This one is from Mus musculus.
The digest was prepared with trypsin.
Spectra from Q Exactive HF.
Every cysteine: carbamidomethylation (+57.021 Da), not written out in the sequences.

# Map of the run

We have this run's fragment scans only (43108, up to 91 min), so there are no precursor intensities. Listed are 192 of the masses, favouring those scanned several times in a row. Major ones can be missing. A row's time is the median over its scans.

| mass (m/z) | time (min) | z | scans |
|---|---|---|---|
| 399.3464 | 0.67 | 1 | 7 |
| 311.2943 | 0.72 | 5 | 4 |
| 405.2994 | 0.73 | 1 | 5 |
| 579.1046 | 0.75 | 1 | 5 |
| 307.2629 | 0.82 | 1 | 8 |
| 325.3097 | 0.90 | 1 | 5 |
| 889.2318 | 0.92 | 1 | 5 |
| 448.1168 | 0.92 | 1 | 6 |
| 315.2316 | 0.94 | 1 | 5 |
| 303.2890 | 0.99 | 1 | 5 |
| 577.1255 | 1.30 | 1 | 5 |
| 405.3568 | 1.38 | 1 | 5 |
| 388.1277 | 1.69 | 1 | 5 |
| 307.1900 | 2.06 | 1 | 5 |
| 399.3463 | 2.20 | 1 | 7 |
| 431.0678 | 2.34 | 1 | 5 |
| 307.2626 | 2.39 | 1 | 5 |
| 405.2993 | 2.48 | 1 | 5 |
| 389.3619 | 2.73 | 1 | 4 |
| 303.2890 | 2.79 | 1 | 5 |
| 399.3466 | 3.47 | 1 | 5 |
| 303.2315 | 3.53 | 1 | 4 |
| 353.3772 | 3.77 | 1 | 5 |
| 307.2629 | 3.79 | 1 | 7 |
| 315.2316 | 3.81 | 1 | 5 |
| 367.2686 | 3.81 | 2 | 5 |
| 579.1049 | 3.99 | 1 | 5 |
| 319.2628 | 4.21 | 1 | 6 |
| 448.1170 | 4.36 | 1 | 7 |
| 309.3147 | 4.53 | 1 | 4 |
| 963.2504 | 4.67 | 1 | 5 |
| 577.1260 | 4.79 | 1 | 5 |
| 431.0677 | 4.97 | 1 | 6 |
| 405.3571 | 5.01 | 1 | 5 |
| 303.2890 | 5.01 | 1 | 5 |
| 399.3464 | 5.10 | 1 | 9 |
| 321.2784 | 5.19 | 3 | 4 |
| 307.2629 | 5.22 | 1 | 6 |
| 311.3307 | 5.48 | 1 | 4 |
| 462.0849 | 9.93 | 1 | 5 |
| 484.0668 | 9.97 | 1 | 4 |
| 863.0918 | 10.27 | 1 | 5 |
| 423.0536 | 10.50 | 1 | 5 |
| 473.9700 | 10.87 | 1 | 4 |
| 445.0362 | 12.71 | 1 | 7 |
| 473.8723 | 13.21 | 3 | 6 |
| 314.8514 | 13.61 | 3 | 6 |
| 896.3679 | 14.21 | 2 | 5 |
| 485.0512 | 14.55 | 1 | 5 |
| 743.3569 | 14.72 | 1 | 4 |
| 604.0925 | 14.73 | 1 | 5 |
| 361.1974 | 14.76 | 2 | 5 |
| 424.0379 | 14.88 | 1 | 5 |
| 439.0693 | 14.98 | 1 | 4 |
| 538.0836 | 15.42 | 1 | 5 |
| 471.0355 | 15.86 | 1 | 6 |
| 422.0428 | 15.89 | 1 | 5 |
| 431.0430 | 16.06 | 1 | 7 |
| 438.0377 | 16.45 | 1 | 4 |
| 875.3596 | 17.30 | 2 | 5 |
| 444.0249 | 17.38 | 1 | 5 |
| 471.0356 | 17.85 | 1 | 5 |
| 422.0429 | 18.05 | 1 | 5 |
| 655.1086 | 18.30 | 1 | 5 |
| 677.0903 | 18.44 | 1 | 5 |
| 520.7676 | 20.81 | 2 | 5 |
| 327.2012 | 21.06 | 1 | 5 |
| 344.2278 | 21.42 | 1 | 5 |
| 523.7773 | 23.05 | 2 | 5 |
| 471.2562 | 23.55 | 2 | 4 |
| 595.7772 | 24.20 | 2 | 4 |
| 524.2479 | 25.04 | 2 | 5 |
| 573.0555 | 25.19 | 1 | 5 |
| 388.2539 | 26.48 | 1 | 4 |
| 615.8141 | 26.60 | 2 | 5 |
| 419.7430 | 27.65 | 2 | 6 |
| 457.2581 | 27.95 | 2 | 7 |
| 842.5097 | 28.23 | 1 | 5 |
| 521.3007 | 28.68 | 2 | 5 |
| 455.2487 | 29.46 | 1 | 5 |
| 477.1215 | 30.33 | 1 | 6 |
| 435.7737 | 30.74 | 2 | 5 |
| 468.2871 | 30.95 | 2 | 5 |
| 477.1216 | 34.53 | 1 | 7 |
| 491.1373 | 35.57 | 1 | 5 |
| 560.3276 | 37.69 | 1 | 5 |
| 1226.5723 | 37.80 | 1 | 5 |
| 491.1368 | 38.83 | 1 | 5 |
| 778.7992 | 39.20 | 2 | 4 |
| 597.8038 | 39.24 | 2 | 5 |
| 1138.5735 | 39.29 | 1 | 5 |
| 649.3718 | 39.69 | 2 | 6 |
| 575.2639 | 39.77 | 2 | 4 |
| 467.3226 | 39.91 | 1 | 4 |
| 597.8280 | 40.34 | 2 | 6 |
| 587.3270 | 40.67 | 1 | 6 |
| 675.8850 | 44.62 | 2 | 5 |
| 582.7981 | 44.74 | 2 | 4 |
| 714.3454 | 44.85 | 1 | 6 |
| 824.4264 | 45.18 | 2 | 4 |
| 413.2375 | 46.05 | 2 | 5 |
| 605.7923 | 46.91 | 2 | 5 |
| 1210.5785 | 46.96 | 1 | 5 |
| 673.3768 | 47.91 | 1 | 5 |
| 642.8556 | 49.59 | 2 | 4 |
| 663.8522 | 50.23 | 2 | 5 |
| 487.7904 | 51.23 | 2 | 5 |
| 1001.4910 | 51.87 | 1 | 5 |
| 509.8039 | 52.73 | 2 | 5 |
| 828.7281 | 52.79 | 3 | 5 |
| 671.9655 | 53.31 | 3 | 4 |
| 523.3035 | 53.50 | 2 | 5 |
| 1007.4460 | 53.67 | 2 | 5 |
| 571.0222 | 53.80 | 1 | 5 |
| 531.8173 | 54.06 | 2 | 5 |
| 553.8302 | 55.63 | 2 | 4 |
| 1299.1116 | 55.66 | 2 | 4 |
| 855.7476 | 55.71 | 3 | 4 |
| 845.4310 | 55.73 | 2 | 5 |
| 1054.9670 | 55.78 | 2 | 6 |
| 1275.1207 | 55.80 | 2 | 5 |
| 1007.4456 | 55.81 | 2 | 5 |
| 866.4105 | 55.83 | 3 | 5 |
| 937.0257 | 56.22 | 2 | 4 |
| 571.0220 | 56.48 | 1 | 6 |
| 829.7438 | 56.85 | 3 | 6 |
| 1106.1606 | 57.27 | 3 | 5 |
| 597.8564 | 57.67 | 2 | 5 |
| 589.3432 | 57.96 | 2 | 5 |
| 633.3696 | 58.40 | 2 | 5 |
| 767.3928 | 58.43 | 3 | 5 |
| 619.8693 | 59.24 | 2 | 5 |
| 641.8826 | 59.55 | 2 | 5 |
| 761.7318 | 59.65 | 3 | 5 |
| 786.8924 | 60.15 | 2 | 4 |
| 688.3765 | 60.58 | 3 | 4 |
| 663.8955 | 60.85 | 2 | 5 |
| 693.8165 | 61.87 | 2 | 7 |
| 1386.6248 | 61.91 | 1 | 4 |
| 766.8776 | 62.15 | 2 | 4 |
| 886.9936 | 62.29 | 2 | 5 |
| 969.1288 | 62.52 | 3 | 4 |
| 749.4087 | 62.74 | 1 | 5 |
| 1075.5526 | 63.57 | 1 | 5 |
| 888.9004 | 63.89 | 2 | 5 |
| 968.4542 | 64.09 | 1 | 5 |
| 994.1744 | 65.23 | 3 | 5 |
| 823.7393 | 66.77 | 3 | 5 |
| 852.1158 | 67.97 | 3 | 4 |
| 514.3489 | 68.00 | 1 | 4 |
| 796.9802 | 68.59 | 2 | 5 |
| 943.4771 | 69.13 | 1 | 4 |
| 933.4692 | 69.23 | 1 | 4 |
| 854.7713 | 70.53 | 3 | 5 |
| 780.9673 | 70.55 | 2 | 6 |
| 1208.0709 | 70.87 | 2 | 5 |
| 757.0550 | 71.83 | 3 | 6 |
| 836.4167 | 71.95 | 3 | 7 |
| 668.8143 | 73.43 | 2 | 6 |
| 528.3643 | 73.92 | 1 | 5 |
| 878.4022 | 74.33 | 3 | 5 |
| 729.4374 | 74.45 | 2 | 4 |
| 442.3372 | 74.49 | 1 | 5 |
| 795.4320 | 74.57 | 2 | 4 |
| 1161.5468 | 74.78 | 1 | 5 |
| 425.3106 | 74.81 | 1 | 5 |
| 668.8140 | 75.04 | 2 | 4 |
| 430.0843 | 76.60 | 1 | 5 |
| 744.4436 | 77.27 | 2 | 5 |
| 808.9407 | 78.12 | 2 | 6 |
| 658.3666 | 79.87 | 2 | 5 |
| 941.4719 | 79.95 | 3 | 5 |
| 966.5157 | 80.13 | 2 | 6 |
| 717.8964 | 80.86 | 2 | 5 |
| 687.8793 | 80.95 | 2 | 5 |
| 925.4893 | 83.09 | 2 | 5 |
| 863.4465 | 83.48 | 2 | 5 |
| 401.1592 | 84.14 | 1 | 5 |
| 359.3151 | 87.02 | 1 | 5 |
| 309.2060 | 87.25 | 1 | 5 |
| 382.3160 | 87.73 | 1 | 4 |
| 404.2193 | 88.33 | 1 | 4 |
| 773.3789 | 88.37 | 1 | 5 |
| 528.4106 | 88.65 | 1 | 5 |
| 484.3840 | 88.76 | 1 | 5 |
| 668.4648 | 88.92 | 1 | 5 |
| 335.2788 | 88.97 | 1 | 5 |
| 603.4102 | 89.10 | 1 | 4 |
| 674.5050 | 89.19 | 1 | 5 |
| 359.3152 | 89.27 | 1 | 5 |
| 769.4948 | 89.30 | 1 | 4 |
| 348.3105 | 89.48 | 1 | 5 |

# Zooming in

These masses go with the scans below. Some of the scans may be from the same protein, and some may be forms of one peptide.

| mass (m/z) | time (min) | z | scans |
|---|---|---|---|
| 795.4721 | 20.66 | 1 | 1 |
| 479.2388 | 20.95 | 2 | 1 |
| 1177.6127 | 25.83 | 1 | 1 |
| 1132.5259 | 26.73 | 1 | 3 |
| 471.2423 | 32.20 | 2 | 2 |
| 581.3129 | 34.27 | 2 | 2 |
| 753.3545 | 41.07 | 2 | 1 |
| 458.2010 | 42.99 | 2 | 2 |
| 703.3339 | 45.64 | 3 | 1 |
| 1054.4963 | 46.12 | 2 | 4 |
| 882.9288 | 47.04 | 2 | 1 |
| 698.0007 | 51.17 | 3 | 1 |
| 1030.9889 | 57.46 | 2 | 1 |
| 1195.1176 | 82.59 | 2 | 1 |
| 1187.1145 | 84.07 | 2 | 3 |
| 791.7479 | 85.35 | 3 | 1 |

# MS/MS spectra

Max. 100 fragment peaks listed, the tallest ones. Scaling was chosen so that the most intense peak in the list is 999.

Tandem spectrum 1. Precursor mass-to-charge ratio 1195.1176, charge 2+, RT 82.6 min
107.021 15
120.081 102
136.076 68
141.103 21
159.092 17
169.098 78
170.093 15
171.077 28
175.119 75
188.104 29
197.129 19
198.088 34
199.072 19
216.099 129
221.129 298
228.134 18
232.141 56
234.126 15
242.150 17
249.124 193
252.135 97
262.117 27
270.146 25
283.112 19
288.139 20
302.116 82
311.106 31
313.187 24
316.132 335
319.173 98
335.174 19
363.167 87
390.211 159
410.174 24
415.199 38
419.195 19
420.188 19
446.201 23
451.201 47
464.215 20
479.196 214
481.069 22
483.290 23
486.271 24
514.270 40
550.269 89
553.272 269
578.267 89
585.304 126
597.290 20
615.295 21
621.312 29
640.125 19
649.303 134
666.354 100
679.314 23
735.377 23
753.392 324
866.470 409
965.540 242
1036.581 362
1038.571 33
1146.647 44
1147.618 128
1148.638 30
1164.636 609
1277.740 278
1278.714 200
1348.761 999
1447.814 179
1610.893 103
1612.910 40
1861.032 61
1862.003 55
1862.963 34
Proposed peptide: TFNTPAM[Oxidation]YVAIQAVLSLYASGR
Probability: 99%
Alternative assignments: nothing close
Source protein: Actin, cytoplasmic 2 (Actg1, P63260) (or a close relative)
Fragment assignments: immonium F 120.08 | immonium Y 136.08 | internal PA-CO 141.10 | internal PA 169.10 | y1 175.12 | internal NT-CO 188.10 | internal NT-H2O 198.09 | internal NT 216.10 | a2 221.13 | y2 232.14 | internal FN-CO 234.13 | internal IQ 242.15 | b2 249.12 | internal TPA-H2O 252.14 | internal FN 262.12 | internal TPA 270.15 | internal M[Oxidation]Y-CO 283.11 | internal M[Oxidation]Y 311.11 | internal AIQ 313.19 | internal PAM[Oxidation] 316.13 | y3 319.17 | a3 335.17 | b3 363.17 | y4 390.21 | internal M[Oxidation]YV 410.17 | b4-H2O 446.20 | b4 464.22 | internal PAM[Oxidation]Y 479.20 | y5 553.27 | internal PAM[Oxidation]YV 578.27 | internal PAM[Oxidation]YVA 649.30 | y6 666.35 | y7-H2O 735.38 | y7 753.39 | y8 866.47 | y9 965.54 | y10 1036.58 | y11-NH3 1147.62 | y11 1164.64 | y13 1348.76 | y14 1447.81 | y15 1610.89

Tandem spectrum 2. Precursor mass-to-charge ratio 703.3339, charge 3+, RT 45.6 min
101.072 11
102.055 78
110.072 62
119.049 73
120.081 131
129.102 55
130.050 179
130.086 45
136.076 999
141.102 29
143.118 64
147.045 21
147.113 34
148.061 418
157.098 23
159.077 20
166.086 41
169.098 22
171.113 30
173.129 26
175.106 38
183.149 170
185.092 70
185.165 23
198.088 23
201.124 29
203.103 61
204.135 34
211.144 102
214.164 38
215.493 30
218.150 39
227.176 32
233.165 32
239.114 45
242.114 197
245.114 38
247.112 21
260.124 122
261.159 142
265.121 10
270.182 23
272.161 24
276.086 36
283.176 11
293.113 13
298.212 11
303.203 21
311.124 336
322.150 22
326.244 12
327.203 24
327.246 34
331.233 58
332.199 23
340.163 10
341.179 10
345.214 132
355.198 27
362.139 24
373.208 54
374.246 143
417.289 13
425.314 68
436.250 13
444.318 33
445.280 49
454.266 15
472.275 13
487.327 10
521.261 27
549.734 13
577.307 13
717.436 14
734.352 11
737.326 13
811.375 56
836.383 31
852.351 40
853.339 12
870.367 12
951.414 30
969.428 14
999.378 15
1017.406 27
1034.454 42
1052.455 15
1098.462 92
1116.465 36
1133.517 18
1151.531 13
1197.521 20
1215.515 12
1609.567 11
Proposed peptide: TTGIVM[Oxidation]DSGDGVTHTVPIYE
Probability: 85%
Alternative assignments: nothing close
Source protein: Actin, cytoplasmic 2 (Actg1, P63260) (or a close relative)
Fragment assignments: immonium E 102.06 | immonium H 110.07 | internal GV-CO 129.10 | y1-H2O 130.05 | immonium Y 136.08 | internal GI-CO 143.12 | y1 148.06 | internal GV 157.10 | internal TG 159.08 | internal GI 171.11 | internal VT-CO 173.13 | a2 175.11 | internal PI-CO 183.15 | b2-H2O 185.09 | internal VT 201.12 | b2 203.10 | internal PI 211.14 | internal TH 239.11 | b3-H2O 242.11 | internal VM[Oxidation] 247.11 | b3 260.12 | internal GIV 270.18 | internal TGI 272.16 | y2-H2O 293.11 | y2 311.12 | internal THT-H2O 322.15 | internal THT 340.16 | a4 345.21 | b4-H2O 355.20 | internal VM[Oxidation]D 362.14 | b4 373.21 | b5-H2O 454.27 | b5 472.28 | y4 521.26

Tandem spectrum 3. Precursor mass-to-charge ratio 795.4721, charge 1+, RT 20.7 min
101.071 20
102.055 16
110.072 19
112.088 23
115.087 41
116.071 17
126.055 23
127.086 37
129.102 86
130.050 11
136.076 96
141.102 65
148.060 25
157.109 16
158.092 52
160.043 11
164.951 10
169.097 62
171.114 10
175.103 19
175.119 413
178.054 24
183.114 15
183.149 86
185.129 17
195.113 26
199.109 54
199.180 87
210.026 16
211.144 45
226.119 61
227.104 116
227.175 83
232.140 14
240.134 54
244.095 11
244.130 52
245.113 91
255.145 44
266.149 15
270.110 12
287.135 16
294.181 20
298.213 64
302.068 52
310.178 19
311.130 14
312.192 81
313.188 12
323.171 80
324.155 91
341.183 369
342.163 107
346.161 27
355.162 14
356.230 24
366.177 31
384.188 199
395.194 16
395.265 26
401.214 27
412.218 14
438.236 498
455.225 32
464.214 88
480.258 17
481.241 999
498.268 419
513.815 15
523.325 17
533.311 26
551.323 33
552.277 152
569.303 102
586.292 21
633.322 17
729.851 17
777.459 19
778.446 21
Proposed peptide: IIAPPER
Probability: 90%
Alternative assignments: nothing close
Source protein: Actin, cytoplasmic 2 (Actg1, P63260) (or a close relative)
Fragment assignments: immonium E 102.06 | immonium R-NH3 112.09 | internal AP-CO 141.10 | y1-H2O 157.11 | internal AP 169.10 | y1 175.12 | internal IA 185.13 | internal PP 195.11 | internal PE-CO 199.11 | a2 199.18 | internal PE 227.10 | b2 227.18 | internal APP 266.15 | b3 298.21 | internal PPE 324.16 | internal APPE 395.19 | b4 395.27 | y3 401.21 | y4-H2O 480.26 | y4-NH3 481.24 | y4 498.27 | y5-NH3 552.28 | y5 569.30 | parent-H2O 777.46 | parent-NH3 778.45

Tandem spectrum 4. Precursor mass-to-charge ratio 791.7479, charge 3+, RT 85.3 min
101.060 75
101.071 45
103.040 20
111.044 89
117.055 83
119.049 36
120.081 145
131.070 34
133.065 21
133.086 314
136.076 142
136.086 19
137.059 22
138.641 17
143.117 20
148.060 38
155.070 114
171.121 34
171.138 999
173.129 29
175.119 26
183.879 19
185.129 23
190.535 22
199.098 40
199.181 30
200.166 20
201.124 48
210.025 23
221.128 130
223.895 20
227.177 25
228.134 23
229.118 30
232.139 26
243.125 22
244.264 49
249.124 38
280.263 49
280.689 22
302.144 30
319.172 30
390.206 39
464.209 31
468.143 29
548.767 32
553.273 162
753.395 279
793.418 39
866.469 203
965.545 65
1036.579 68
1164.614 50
Relative to scan 1, the neutral mass is about 16.00 Da lighter. Recurring here: scan 1's y2, y3, y4, y5, y7, y8, y9 and y10.
Proposed peptide: TFNTPAMYVAIQAVLSLYASGR
Probability: 99%
Alternative assignments: nothing close
Source protein: Actin, cytoplasmic 2 (Actg1, P63260) (or a close relative)
Fragment assignments: immonium Q 101.07 | immonium F 120.08 | immonium Y 136.08 | y1 175.12 | a2 221.13 | y2 232.14 | b2 249.12 | y3-NH3 302.14 | y3 319.17 | y4 390.21 | b4 464.21 | y5 553.27 | y7 753.40 | y8 866.47 | y9 965.55 | y10 1036.58

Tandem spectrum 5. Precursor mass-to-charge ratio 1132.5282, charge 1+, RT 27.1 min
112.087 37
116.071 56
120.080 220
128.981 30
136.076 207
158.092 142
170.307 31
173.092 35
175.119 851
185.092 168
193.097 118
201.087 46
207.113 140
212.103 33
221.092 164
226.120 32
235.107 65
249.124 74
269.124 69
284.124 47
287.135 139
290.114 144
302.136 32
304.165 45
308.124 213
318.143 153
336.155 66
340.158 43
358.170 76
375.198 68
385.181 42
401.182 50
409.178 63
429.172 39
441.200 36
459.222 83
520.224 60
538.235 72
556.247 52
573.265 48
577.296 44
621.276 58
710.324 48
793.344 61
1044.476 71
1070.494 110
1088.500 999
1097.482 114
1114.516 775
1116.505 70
Proposed peptide: GYSFTTTAER
Probability: 99%
Alternative assignments: nothing close
Source protein: Actin, cytoplasmic 2 (Actg1, P63260) (or a close relative)
Fragment assignments: immonium R-NH3 112.09 | immonium F 120.08 | immonium Y 136.08 | internal TA 173.09 | y1 175.12 | a2 193.10 | internal AE 201.09 | internal SF-CO 207.11 | b2 221.09 | internal SF 235.11 | internal FT 249.12 | internal TAE-H2O 284.12 | internal TAE 302.14 | y2 304.17 | b3 308.12 | internal SFT-H2O 318.14 | internal SFT 336.16 | y3 375.20 | b5-H2O 538.24 | b5 556.25 | y5 577.30 | parent-H2O 1114.52

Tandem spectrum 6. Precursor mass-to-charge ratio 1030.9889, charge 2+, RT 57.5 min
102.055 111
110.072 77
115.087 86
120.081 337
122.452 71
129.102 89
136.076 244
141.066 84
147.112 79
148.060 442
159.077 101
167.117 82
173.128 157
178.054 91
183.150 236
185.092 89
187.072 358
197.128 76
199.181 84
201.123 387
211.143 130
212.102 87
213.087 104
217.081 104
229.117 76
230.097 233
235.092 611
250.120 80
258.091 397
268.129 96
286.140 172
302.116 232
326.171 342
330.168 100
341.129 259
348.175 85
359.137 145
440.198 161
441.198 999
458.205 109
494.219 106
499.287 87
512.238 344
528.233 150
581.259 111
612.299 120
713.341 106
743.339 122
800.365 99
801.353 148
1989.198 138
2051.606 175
Proposed peptide: GEVPCTVTTASPLDDAVLSE
Probability: 90%
Alternative assignments: nothing close
Source protein: ATP synthase peripheral stalk subunit OSCP, mitochondrial (Atp5po, Q9DB20)
Fragment assignments: immonium E 102.06 | y1 148.06 | a2 159.08 | b2 187.07 | y2-H2O 217.08 | y2 235.09 | b3-H2O 268.13 | b3 286.14 | internal EVP 326.17 | y3-H2O 330.17 | internal PCT-H2O 341.13 | y3 348.18 | internal PCT 359.14 | internal PLDD 441.20 | internal VPCT 458.21 | internal PLDDA 512.24 | b7 743.34

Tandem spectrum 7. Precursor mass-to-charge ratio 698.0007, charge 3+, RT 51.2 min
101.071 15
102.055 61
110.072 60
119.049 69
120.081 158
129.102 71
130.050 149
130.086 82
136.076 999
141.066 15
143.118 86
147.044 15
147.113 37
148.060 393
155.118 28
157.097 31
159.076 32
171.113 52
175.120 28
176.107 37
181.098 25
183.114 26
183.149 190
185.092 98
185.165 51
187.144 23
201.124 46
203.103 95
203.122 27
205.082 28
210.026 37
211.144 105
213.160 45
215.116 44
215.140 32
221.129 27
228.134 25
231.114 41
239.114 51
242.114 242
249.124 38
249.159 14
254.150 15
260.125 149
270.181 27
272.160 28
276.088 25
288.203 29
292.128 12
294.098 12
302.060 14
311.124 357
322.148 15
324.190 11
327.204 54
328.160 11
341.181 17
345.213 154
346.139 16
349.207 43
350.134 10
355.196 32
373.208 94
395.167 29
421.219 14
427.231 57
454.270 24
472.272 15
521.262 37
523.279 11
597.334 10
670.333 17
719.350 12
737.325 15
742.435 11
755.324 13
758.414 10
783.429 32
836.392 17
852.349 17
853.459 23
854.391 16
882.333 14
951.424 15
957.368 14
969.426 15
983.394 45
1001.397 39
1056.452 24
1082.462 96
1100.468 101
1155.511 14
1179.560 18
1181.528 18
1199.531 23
Against scan 2, this peptide measures about 16.00 Da lighter. Shared peaks include that scan's b2, b3, b4, b5, y1, y2 and y4.
Proposed peptide: TTGIVMDSGDGVTHTVPIYE
Probability: 90%
Alternative assignments: nothing close
Source protein: Actin, cytoplasmic 2 (Actg1, P63260) (or a close relative)
Fragment assignments: immonium E 102.06 | immonium H 110.07 | internal GV-CO 129.10 | y1-H2O 130.05 | immonium Y 136.08 | internal TG-H2O 141.07 | internal GI-CO 143.12 | y1 148.06 | internal GV 157.10 | internal TG 159.08 | internal GI 171.11 | internal VT-H2O 183.11 | internal PI-CO 183.15 | b2-H2O 185.09 | internal IV-CO 185.17 | internal VT 201.12 | b2 203.10 | internal VM-CO 203.12 | internal PI 211.14 | internal IV 213.16 | internal VM 231.11 | internal TH 239.11 | b3-H2O 242.11 | internal TGI-H2O 254.15 | b3 260.13 | internal GIV 270.18 | internal TGI 272.16 | y2 311.12 | a4 345.21 | b4-H2O 355.20 | b4 373.21 | b5-H2O 454.27 | b5 472.27 | y4 521.26

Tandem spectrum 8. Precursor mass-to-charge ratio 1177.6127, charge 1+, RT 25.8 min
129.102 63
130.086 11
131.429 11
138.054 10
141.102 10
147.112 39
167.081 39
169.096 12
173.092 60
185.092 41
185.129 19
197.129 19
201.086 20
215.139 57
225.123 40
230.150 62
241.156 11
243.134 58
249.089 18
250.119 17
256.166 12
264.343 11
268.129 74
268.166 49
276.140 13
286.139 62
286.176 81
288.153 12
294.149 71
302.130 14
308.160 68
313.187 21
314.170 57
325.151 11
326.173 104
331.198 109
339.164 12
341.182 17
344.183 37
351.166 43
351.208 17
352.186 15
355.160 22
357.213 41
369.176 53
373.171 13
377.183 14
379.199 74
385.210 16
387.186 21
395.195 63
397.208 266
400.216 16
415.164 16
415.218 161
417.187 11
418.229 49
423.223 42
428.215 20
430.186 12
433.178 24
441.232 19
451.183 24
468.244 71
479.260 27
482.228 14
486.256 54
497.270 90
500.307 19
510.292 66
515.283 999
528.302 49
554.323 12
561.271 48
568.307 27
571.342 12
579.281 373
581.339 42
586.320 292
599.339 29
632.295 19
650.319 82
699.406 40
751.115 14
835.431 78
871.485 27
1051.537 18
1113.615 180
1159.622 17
Proposed peptide: EITALAPSTM[Oxidation]K
Probability: 99%
Alternative assignments: nothing close
Source protein: Actin, cytoplasmic 2 (Actg1, P63260) (or a close relative)
Fragment assignments: y1-H2O 129.10 | y1 147.11 | a2 215.14 | y2-CH4SO 230.15 | b2 243.13 | internal ALA 256.17 | internal PST-H2O 268.13 | internal ITA-H2O 268.17 | y2-H2O 276.14 | internal PST 286.14 | internal ITA 286.18 | y2 294.15 | y3-CH4SO 331.20 | b3 344.18 | internal TALA 357.21 | y3-H2O 377.18 | y3 395.20 | b4 415.22 | y4-CH4SO 418.23 | internal PSTM[Oxidation] 433.18 | y4 482.23 | a5 500.31 | b5-H2O 510.29 | y5-CH4SO 515.28 | b5 528.30 | y5-H2O 561.27 | a6 571.34 | y5 579.28 | y6-CH4SO 586.32 | b6 599.34 | y6 650.32 | y7-CH4SO 699.41 | y9-CH4SO 871.49 | parent-CH4SO 1113.62

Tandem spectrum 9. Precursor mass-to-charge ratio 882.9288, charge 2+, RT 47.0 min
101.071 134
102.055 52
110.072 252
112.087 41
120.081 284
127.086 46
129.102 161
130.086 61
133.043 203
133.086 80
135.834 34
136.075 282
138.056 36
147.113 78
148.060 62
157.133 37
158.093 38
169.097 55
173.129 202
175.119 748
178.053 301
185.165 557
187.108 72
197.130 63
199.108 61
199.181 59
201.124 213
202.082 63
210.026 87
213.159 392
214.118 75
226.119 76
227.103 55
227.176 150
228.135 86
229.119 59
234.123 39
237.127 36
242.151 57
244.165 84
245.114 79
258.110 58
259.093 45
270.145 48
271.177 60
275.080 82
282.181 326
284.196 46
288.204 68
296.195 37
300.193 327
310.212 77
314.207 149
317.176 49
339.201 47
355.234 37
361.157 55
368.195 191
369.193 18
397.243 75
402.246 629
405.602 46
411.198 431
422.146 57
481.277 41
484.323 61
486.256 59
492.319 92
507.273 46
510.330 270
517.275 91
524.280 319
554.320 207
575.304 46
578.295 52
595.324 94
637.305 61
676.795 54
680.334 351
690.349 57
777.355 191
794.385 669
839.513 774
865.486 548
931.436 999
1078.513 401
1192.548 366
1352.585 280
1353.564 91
Proposed peptide: LVSLCNFHNYDNLR
Probability: 99%
Alternative assignments: nothing close
Source protein: Glutaminase kidney isoform, mitochondrial (Gls, D3Z7P3)
Fragment assignments: immonium H 110.07 | immonium R-NH3 112.09 | immonium F 120.08 | immonium C(cam) 133.04 | immonium Y 136.08 | y1-NH3 158.09 | internal VS-H2O 169.10 | internal SL-CO 173.13 | y1 175.12 | a2 185.17 | internal VS 187.11 | internal SL 201.12 | b2 213.16 | internal NL 228.14 | y2-NH3 271.18 | internal CN 275.08 | b3-H2O 282.18 | y2 288.20 | b3 300.19 | internal SLC 361.16 | y3 402.25 | y4 517.28 | y10^2 676.80 | y5 680.33 | y6-NH3 777.36 | y6 794.39 | y7 931.44 | y8 1078.51 | y9 1192.55 | y10 1352.59

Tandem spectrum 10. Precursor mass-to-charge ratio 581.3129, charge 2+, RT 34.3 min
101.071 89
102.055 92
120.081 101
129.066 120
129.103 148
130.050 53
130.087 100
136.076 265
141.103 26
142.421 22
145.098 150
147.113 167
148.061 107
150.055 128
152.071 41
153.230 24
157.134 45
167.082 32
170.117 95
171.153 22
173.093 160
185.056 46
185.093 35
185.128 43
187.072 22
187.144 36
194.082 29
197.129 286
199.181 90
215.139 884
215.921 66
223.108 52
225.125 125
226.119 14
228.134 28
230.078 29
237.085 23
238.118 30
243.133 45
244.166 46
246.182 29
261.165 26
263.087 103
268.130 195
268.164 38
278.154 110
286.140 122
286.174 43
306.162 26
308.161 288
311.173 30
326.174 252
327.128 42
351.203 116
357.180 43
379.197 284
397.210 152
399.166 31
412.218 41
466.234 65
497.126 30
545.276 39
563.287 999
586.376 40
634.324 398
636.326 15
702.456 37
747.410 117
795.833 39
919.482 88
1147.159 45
Relative to scan 8, this peptide measures about 15.99 Da lighter. Recurring here: that scan's b2 and y1. Moved by the same mass: that scan's y2 to 278.15, y3 to 379.20, y4 to 466.23, y5 to 563.29, y6 to 634.32.
Proposed peptide: EITALAPSTMK
Probability: 99%
Alternative assignments: nothing close
Source protein: Actin, cytoplasmic 2 (Actg1, P63260) (or a close relative)
Fragment assignments: a1 102.06 | y1-H2O 129.10 | y1-NH3 130.09 | internal TA-CO 145.10 | y1 147.11 | internal AL-CO 157.13 | internal PS-H2O 167.08 | internal TA 173.09 | internal PS 185.09 | internal AL 185.13 | a2 215.14 | b2-H2O 225.13 | b2 243.13 | internal PST-H2O 268.13 | internal ITA-H2O 268.16 | y2 278.15 | internal PST 286.14 | internal ITA 286.17 | b3-H2O 326.17 | internal APST 357.18 | y3 379.20 | b4-H2O 397.21 | y4 466.23 | y5-H2O 545.28 | y5 563.29 | y6 634.32 | y7 747.41

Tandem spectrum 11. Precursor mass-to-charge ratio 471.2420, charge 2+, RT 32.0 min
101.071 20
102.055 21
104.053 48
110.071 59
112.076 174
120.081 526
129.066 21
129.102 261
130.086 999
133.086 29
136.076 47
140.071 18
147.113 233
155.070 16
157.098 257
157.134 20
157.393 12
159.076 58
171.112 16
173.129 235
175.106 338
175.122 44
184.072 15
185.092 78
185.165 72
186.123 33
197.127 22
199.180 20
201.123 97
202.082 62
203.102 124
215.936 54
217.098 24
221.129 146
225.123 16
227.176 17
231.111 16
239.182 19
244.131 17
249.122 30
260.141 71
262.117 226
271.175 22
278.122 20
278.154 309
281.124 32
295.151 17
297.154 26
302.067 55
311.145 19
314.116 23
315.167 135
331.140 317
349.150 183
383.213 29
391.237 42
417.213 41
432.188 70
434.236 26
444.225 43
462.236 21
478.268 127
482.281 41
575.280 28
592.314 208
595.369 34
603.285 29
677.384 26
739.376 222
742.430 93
Proposed peptide: TTFNSIMK
Probability: 99%
Alternative assignments: nothing close
Source protein: Actin, cytoplasmic 2 (Actg1, P63260) (or a close relative)
Fragment assignments: immonium M 104.05 | immonium F 120.08 | y1-H2O 129.10 | y1-NH3 130.09 | y1 147.11 | internal SI-CO 173.13 | a2 175.11 | internal NS-H2O 184.07 | b2-H2O 185.09 | internal SI 201.12 | internal NS 202.08 | b2 203.10 | internal TF-CO 221.13 | internal TF-H2O 231.11 | internal TF 249.12 | y2-H2O 260.14 | internal FN 262.12 | y2 278.15 | internal NSI-H2O 297.15 | internal NSI 315.17 | internal FNS-H2O 331.14 | internal FNS 349.15 | y3 391.24 | parent-H2O^2 462.24 | y4 478.27 | y5-NH3 575.28 | y5 592.31 | y6 739.38

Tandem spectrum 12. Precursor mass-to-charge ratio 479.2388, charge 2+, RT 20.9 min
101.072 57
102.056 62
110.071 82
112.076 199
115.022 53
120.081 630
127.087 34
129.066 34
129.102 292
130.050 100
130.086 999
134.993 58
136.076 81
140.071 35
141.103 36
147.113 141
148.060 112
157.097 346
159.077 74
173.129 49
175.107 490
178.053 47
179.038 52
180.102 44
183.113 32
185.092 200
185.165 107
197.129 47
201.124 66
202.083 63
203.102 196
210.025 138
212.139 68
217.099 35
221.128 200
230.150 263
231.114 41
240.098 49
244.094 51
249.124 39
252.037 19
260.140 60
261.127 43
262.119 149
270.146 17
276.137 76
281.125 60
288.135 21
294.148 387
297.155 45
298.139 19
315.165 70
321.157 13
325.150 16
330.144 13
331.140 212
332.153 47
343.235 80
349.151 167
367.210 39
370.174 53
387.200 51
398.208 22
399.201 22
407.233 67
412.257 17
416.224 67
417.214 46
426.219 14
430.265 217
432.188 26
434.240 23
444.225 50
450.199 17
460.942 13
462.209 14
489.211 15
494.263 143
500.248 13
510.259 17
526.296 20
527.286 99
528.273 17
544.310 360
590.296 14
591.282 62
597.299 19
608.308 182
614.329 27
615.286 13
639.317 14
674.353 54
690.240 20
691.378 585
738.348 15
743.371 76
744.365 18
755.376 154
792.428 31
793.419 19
Relative to scan 11, the neutral mass is about 15.99 Da heavier. The peaks in common include scan 11's b2 and y1. Moved by the same mass: that scan's y2 to 294.15, y3 to 407.23, y4 to 494.26, y5 to 608.31, y6 to 755.38.
Proposed peptide: TTFNSIM[Oxidation]K
Probability: 99%
Alternative assignments: nothing close
Source protein: Actin, cytoplasmic 2 (Actg1, P63260) (or a close relative)
Fragment assignments: immonium F 120.08 | y1-H2O 129.10 | y1-NH3 130.09 | y1 147.11 | a2 175.11 | b2-H2O 185.09 | b2 203.10 | y2-CH4SO 230.15 | y2-H2O 276.14 | y2 294.15 | internal NSI-H2O 297.16 | internal NSI 315.17 | internal FNS-H2O 331.14 | y3-CH4SO 343.24 | internal FNS 349.15 | y3 407.23 | y4-CH4SO 430.27 | internal TFNS 450.20 | y4 494.26 | y5-CH4SO 544.31 | y5-H2O 590.30 | y5-NH3 591.28 | y5 608.31 | y6-CH4SO 691.38 | y6-NH3 738.35 | y6 755.38 | y7-CH4SO 792.43

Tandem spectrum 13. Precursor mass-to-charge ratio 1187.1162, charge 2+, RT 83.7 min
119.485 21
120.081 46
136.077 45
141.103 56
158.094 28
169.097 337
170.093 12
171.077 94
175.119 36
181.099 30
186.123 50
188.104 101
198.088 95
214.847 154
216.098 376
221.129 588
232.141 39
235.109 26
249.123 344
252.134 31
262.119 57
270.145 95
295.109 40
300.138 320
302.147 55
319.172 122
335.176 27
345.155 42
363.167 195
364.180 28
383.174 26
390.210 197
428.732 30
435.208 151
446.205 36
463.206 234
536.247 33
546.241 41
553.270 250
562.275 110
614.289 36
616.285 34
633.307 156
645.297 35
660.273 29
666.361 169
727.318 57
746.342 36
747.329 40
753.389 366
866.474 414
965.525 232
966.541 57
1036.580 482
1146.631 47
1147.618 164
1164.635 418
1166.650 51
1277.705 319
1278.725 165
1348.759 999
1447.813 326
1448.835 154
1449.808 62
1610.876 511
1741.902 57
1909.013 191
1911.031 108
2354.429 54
The same neutral mass as scan 4, at another charge, but 2 min earlier. Shared peaks include scan 4's y1, y2, y3, y4, y5, y7, y8 and y10.
Proposed peptide: TFNTPAMYVAIQAVLSLYASGR
Probability: 99%
Alternative assignments: nothing close
Source protein: Actin, cytoplasmic 2 (Actg1, P63260) (or a close relative)
Fragment assignments: immonium F 120.08 | immonium Y 136.08 | internal PA-CO 141.10 | y1-NH3 158.09 | internal PA 169.10 | y1 175.12 | internal NT-CO 188.10 | internal NT-H2O 198.09 | internal NT 216.10 | a2 221.13 | y2 232.14 | internal YA 235.11 | b2 249.12 | internal TPA-H2O 252.13 | internal FN 262.12 | internal TPA 270.15 | internal MY 295.11 | internal PAM 300.14 | y3-NH3 302.15 | y3 319.17 | a3 335.18 | b3-H2O 345.16 | b3 363.17 | y4 390.21 | b4-H2O 446.21 | y5-NH3 536.25 | y5 553.27 | b6-H2O 614.29 | internal PAMYVA 633.31 | y6 666.36 | y7 753.39 | y8 866.47 | y10 1036.58 | y11-H2O 1146.63 | y11-NH3 1147.62 | y11 1164.64 | y13 1348.76 | y14 1447.81 | y15 1610.88

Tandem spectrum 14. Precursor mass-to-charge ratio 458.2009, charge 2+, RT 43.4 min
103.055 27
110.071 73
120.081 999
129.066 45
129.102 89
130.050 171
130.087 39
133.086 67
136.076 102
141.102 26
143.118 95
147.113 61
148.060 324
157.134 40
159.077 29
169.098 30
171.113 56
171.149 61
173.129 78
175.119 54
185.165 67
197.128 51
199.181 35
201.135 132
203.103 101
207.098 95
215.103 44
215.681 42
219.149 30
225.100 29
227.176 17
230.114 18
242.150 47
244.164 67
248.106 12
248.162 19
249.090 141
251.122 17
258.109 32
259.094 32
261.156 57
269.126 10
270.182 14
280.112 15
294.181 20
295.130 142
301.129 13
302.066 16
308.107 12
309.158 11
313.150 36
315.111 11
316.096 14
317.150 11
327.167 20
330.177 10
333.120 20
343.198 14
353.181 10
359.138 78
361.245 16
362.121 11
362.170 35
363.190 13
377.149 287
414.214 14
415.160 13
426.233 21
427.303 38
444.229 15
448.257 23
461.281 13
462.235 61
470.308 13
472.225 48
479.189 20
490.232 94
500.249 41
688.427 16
Proposed peptide: M[Oxidation]TQIMFE
Probability: 98%
Alternative assignments: nothing close
Source protein: Actin, cytoplasmic 2 (Actg1, P63260) (or a close relative)
Fragment assignments: immonium F 120.08 | y1-H2O 130.05 | y1 148.06 | internal TQ 230.11 | internal QI 242.15 | b2 249.09 | y2 295.13 | b3-CH4SO 313.15 | internal TQI 343.20 | b3-H2O 359.14 | b3 377.15 | b4-CH4SO 426.23 | a4 462.24 | b4-H2O 472.23 | b4 490.23

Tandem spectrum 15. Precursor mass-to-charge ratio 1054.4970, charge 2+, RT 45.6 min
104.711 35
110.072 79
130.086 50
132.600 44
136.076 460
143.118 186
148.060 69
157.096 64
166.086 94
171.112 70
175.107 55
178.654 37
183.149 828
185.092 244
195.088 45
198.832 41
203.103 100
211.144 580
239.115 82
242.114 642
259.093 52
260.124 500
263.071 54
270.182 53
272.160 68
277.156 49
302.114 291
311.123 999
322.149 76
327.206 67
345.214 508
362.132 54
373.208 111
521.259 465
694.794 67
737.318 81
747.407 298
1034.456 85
Same neutral mass as scan 2, at another charge and at about the same time. The peaks in common include that scan's b2, b3, b4, y1, y2 and y4.
Proposed peptide: TTGIVM[Oxidation]DSGDGVTHTVPIYE
Probability: 90%
Alternative assignments: nothing close
Source protein: Actin, cytoplasmic 2 (Actg1, P63260) (or a close relative)
Fragment assignments: immonium H 110.07 | immonium Y 136.08 | internal GI-CO 143.12 | y1 148.06 | internal GV 157.10 | internal GI 171.11 | a2 175.11 | internal PI-CO 183.15 | b2-H2O 185.09 | b2 203.10 | internal PI 211.14 | internal TH 239.12 | b3-H2O 242.11 | b3 260.12 | internal M[Oxidation]D 263.07 | internal GIV 270.18 | internal TGI 272.16 | internal IY 277.16 | y2 311.12 | a4 345.21 | b4 373.21 | y4 521.26

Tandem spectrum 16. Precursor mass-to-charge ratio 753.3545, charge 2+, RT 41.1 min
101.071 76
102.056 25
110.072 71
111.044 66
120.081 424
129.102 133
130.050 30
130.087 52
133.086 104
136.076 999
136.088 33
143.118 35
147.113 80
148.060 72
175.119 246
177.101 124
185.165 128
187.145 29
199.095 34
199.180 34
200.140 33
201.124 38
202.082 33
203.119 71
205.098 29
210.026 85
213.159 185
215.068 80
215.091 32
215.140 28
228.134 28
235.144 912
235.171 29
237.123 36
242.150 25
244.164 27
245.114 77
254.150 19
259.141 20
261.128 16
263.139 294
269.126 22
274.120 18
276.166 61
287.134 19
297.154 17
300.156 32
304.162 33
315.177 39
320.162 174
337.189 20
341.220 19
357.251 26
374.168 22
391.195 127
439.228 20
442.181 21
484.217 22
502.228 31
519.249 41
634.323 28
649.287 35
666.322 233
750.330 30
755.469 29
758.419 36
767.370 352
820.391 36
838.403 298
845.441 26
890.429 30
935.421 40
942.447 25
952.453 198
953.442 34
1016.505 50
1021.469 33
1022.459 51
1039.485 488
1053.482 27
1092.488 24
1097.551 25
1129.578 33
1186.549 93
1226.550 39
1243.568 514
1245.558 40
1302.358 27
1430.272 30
Proposed peptide: YVGFSNATFQSER
Probability: 99%
Alternative assignments: nothing close
Source protein: Glutaminase kidney isoform, mitochondrial (Gls, D3Z7P3)
Fragment assignments: immonium Q 101.07 | immonium E 102.06 | immonium F 120.08 | immonium Y 136.08 | y1 175.12 | internal GF-CO 177.10 | internal SN 202.08 | internal GF 205.10 | a2 235.14 | b2 263.14 | y2-NH3 287.13 | y2 304.16 | b3 320.16 | y3-NH3 374.17 | y3 391.20 | y4-NH3 502.23 | y4 519.25 | y5-NH3 649.29 | y5 666.32 | y6 767.37 | y7-H2O 820.39 | y7 838.40 | y8-NH3 935.42 | y8 952.45 | y9-H2O 1021.47 | y9-NH3 1022.46 | y9 1039.49 | y10 1186.55 | y11-NH3 1226.55 | y11 1243.57

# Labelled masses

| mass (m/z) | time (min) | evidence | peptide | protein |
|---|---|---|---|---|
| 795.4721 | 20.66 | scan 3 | IIAPPER | Actg1 (or a close relative) |
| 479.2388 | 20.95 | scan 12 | TTFNSIM[Oxidation]K | Actg1 (or a close relative) |
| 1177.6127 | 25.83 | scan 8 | EITALAPSTM[Oxidation]K | Actg1 (or a close relative) |
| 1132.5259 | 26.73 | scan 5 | GYSFTTTAER | Actg1 (or a close relative) |
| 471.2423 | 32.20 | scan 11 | TTFNSIMK | Actg1 (or a close relative) |
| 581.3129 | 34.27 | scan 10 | EITALAPSTMK | Actg1 (or a close relative) |
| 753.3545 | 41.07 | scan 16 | YVGFSNATFQSER | Gls |
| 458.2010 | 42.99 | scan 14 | M[Oxidation]TQIMFE | Actg1 (or a close relative) |
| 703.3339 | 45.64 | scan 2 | TTGIVM[Oxidation]DSGDGVTHTVPIYE | Actg1 (or a close relative) |
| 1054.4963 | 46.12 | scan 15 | TTGIVM[Oxidation]DSGDGVTHTVPIYE | Actg1 (or a close relative) |
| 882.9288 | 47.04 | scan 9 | LVSLCNFHNYDNLR | Gls |
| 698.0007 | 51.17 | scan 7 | TTGIVMDSGDGVTHTVPIYE | Actg1 (or a close relative) |
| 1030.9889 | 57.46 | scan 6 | GEVPCTVTTASPLDDAVLSE | Atp5po |
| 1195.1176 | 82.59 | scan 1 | TFNTPAM[Oxidation]YVAIQAVLSLYASGR | Actg1 (or a close relative) |
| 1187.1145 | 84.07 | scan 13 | TFNTPAMYVAIQAVLSLYASGR | Actg1 (or a close relative) |
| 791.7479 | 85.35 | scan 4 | TFNTPAMYVAIQAVLSLYASGR | Actg1 (or a close relative) |

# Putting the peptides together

- Scans 1, 2, 3, 4, 5, 7, 8, 10, 11, 12, 13, 14 and 15: 7 peptides of Actin, cytoplasmic 2 (Actg1, P63260). These scans cover residues 119-167, 197-206, 277-284, 316-326 and 329-335 of its 375 residues. Each could also come from a close relative.
- Scans 9 and 16: 2 peptides of Glutaminase kidney isoform, mitochondrial (Gls, D3Z7P3). These scans cover residues 375-387 and 526-539 of its 674 residues.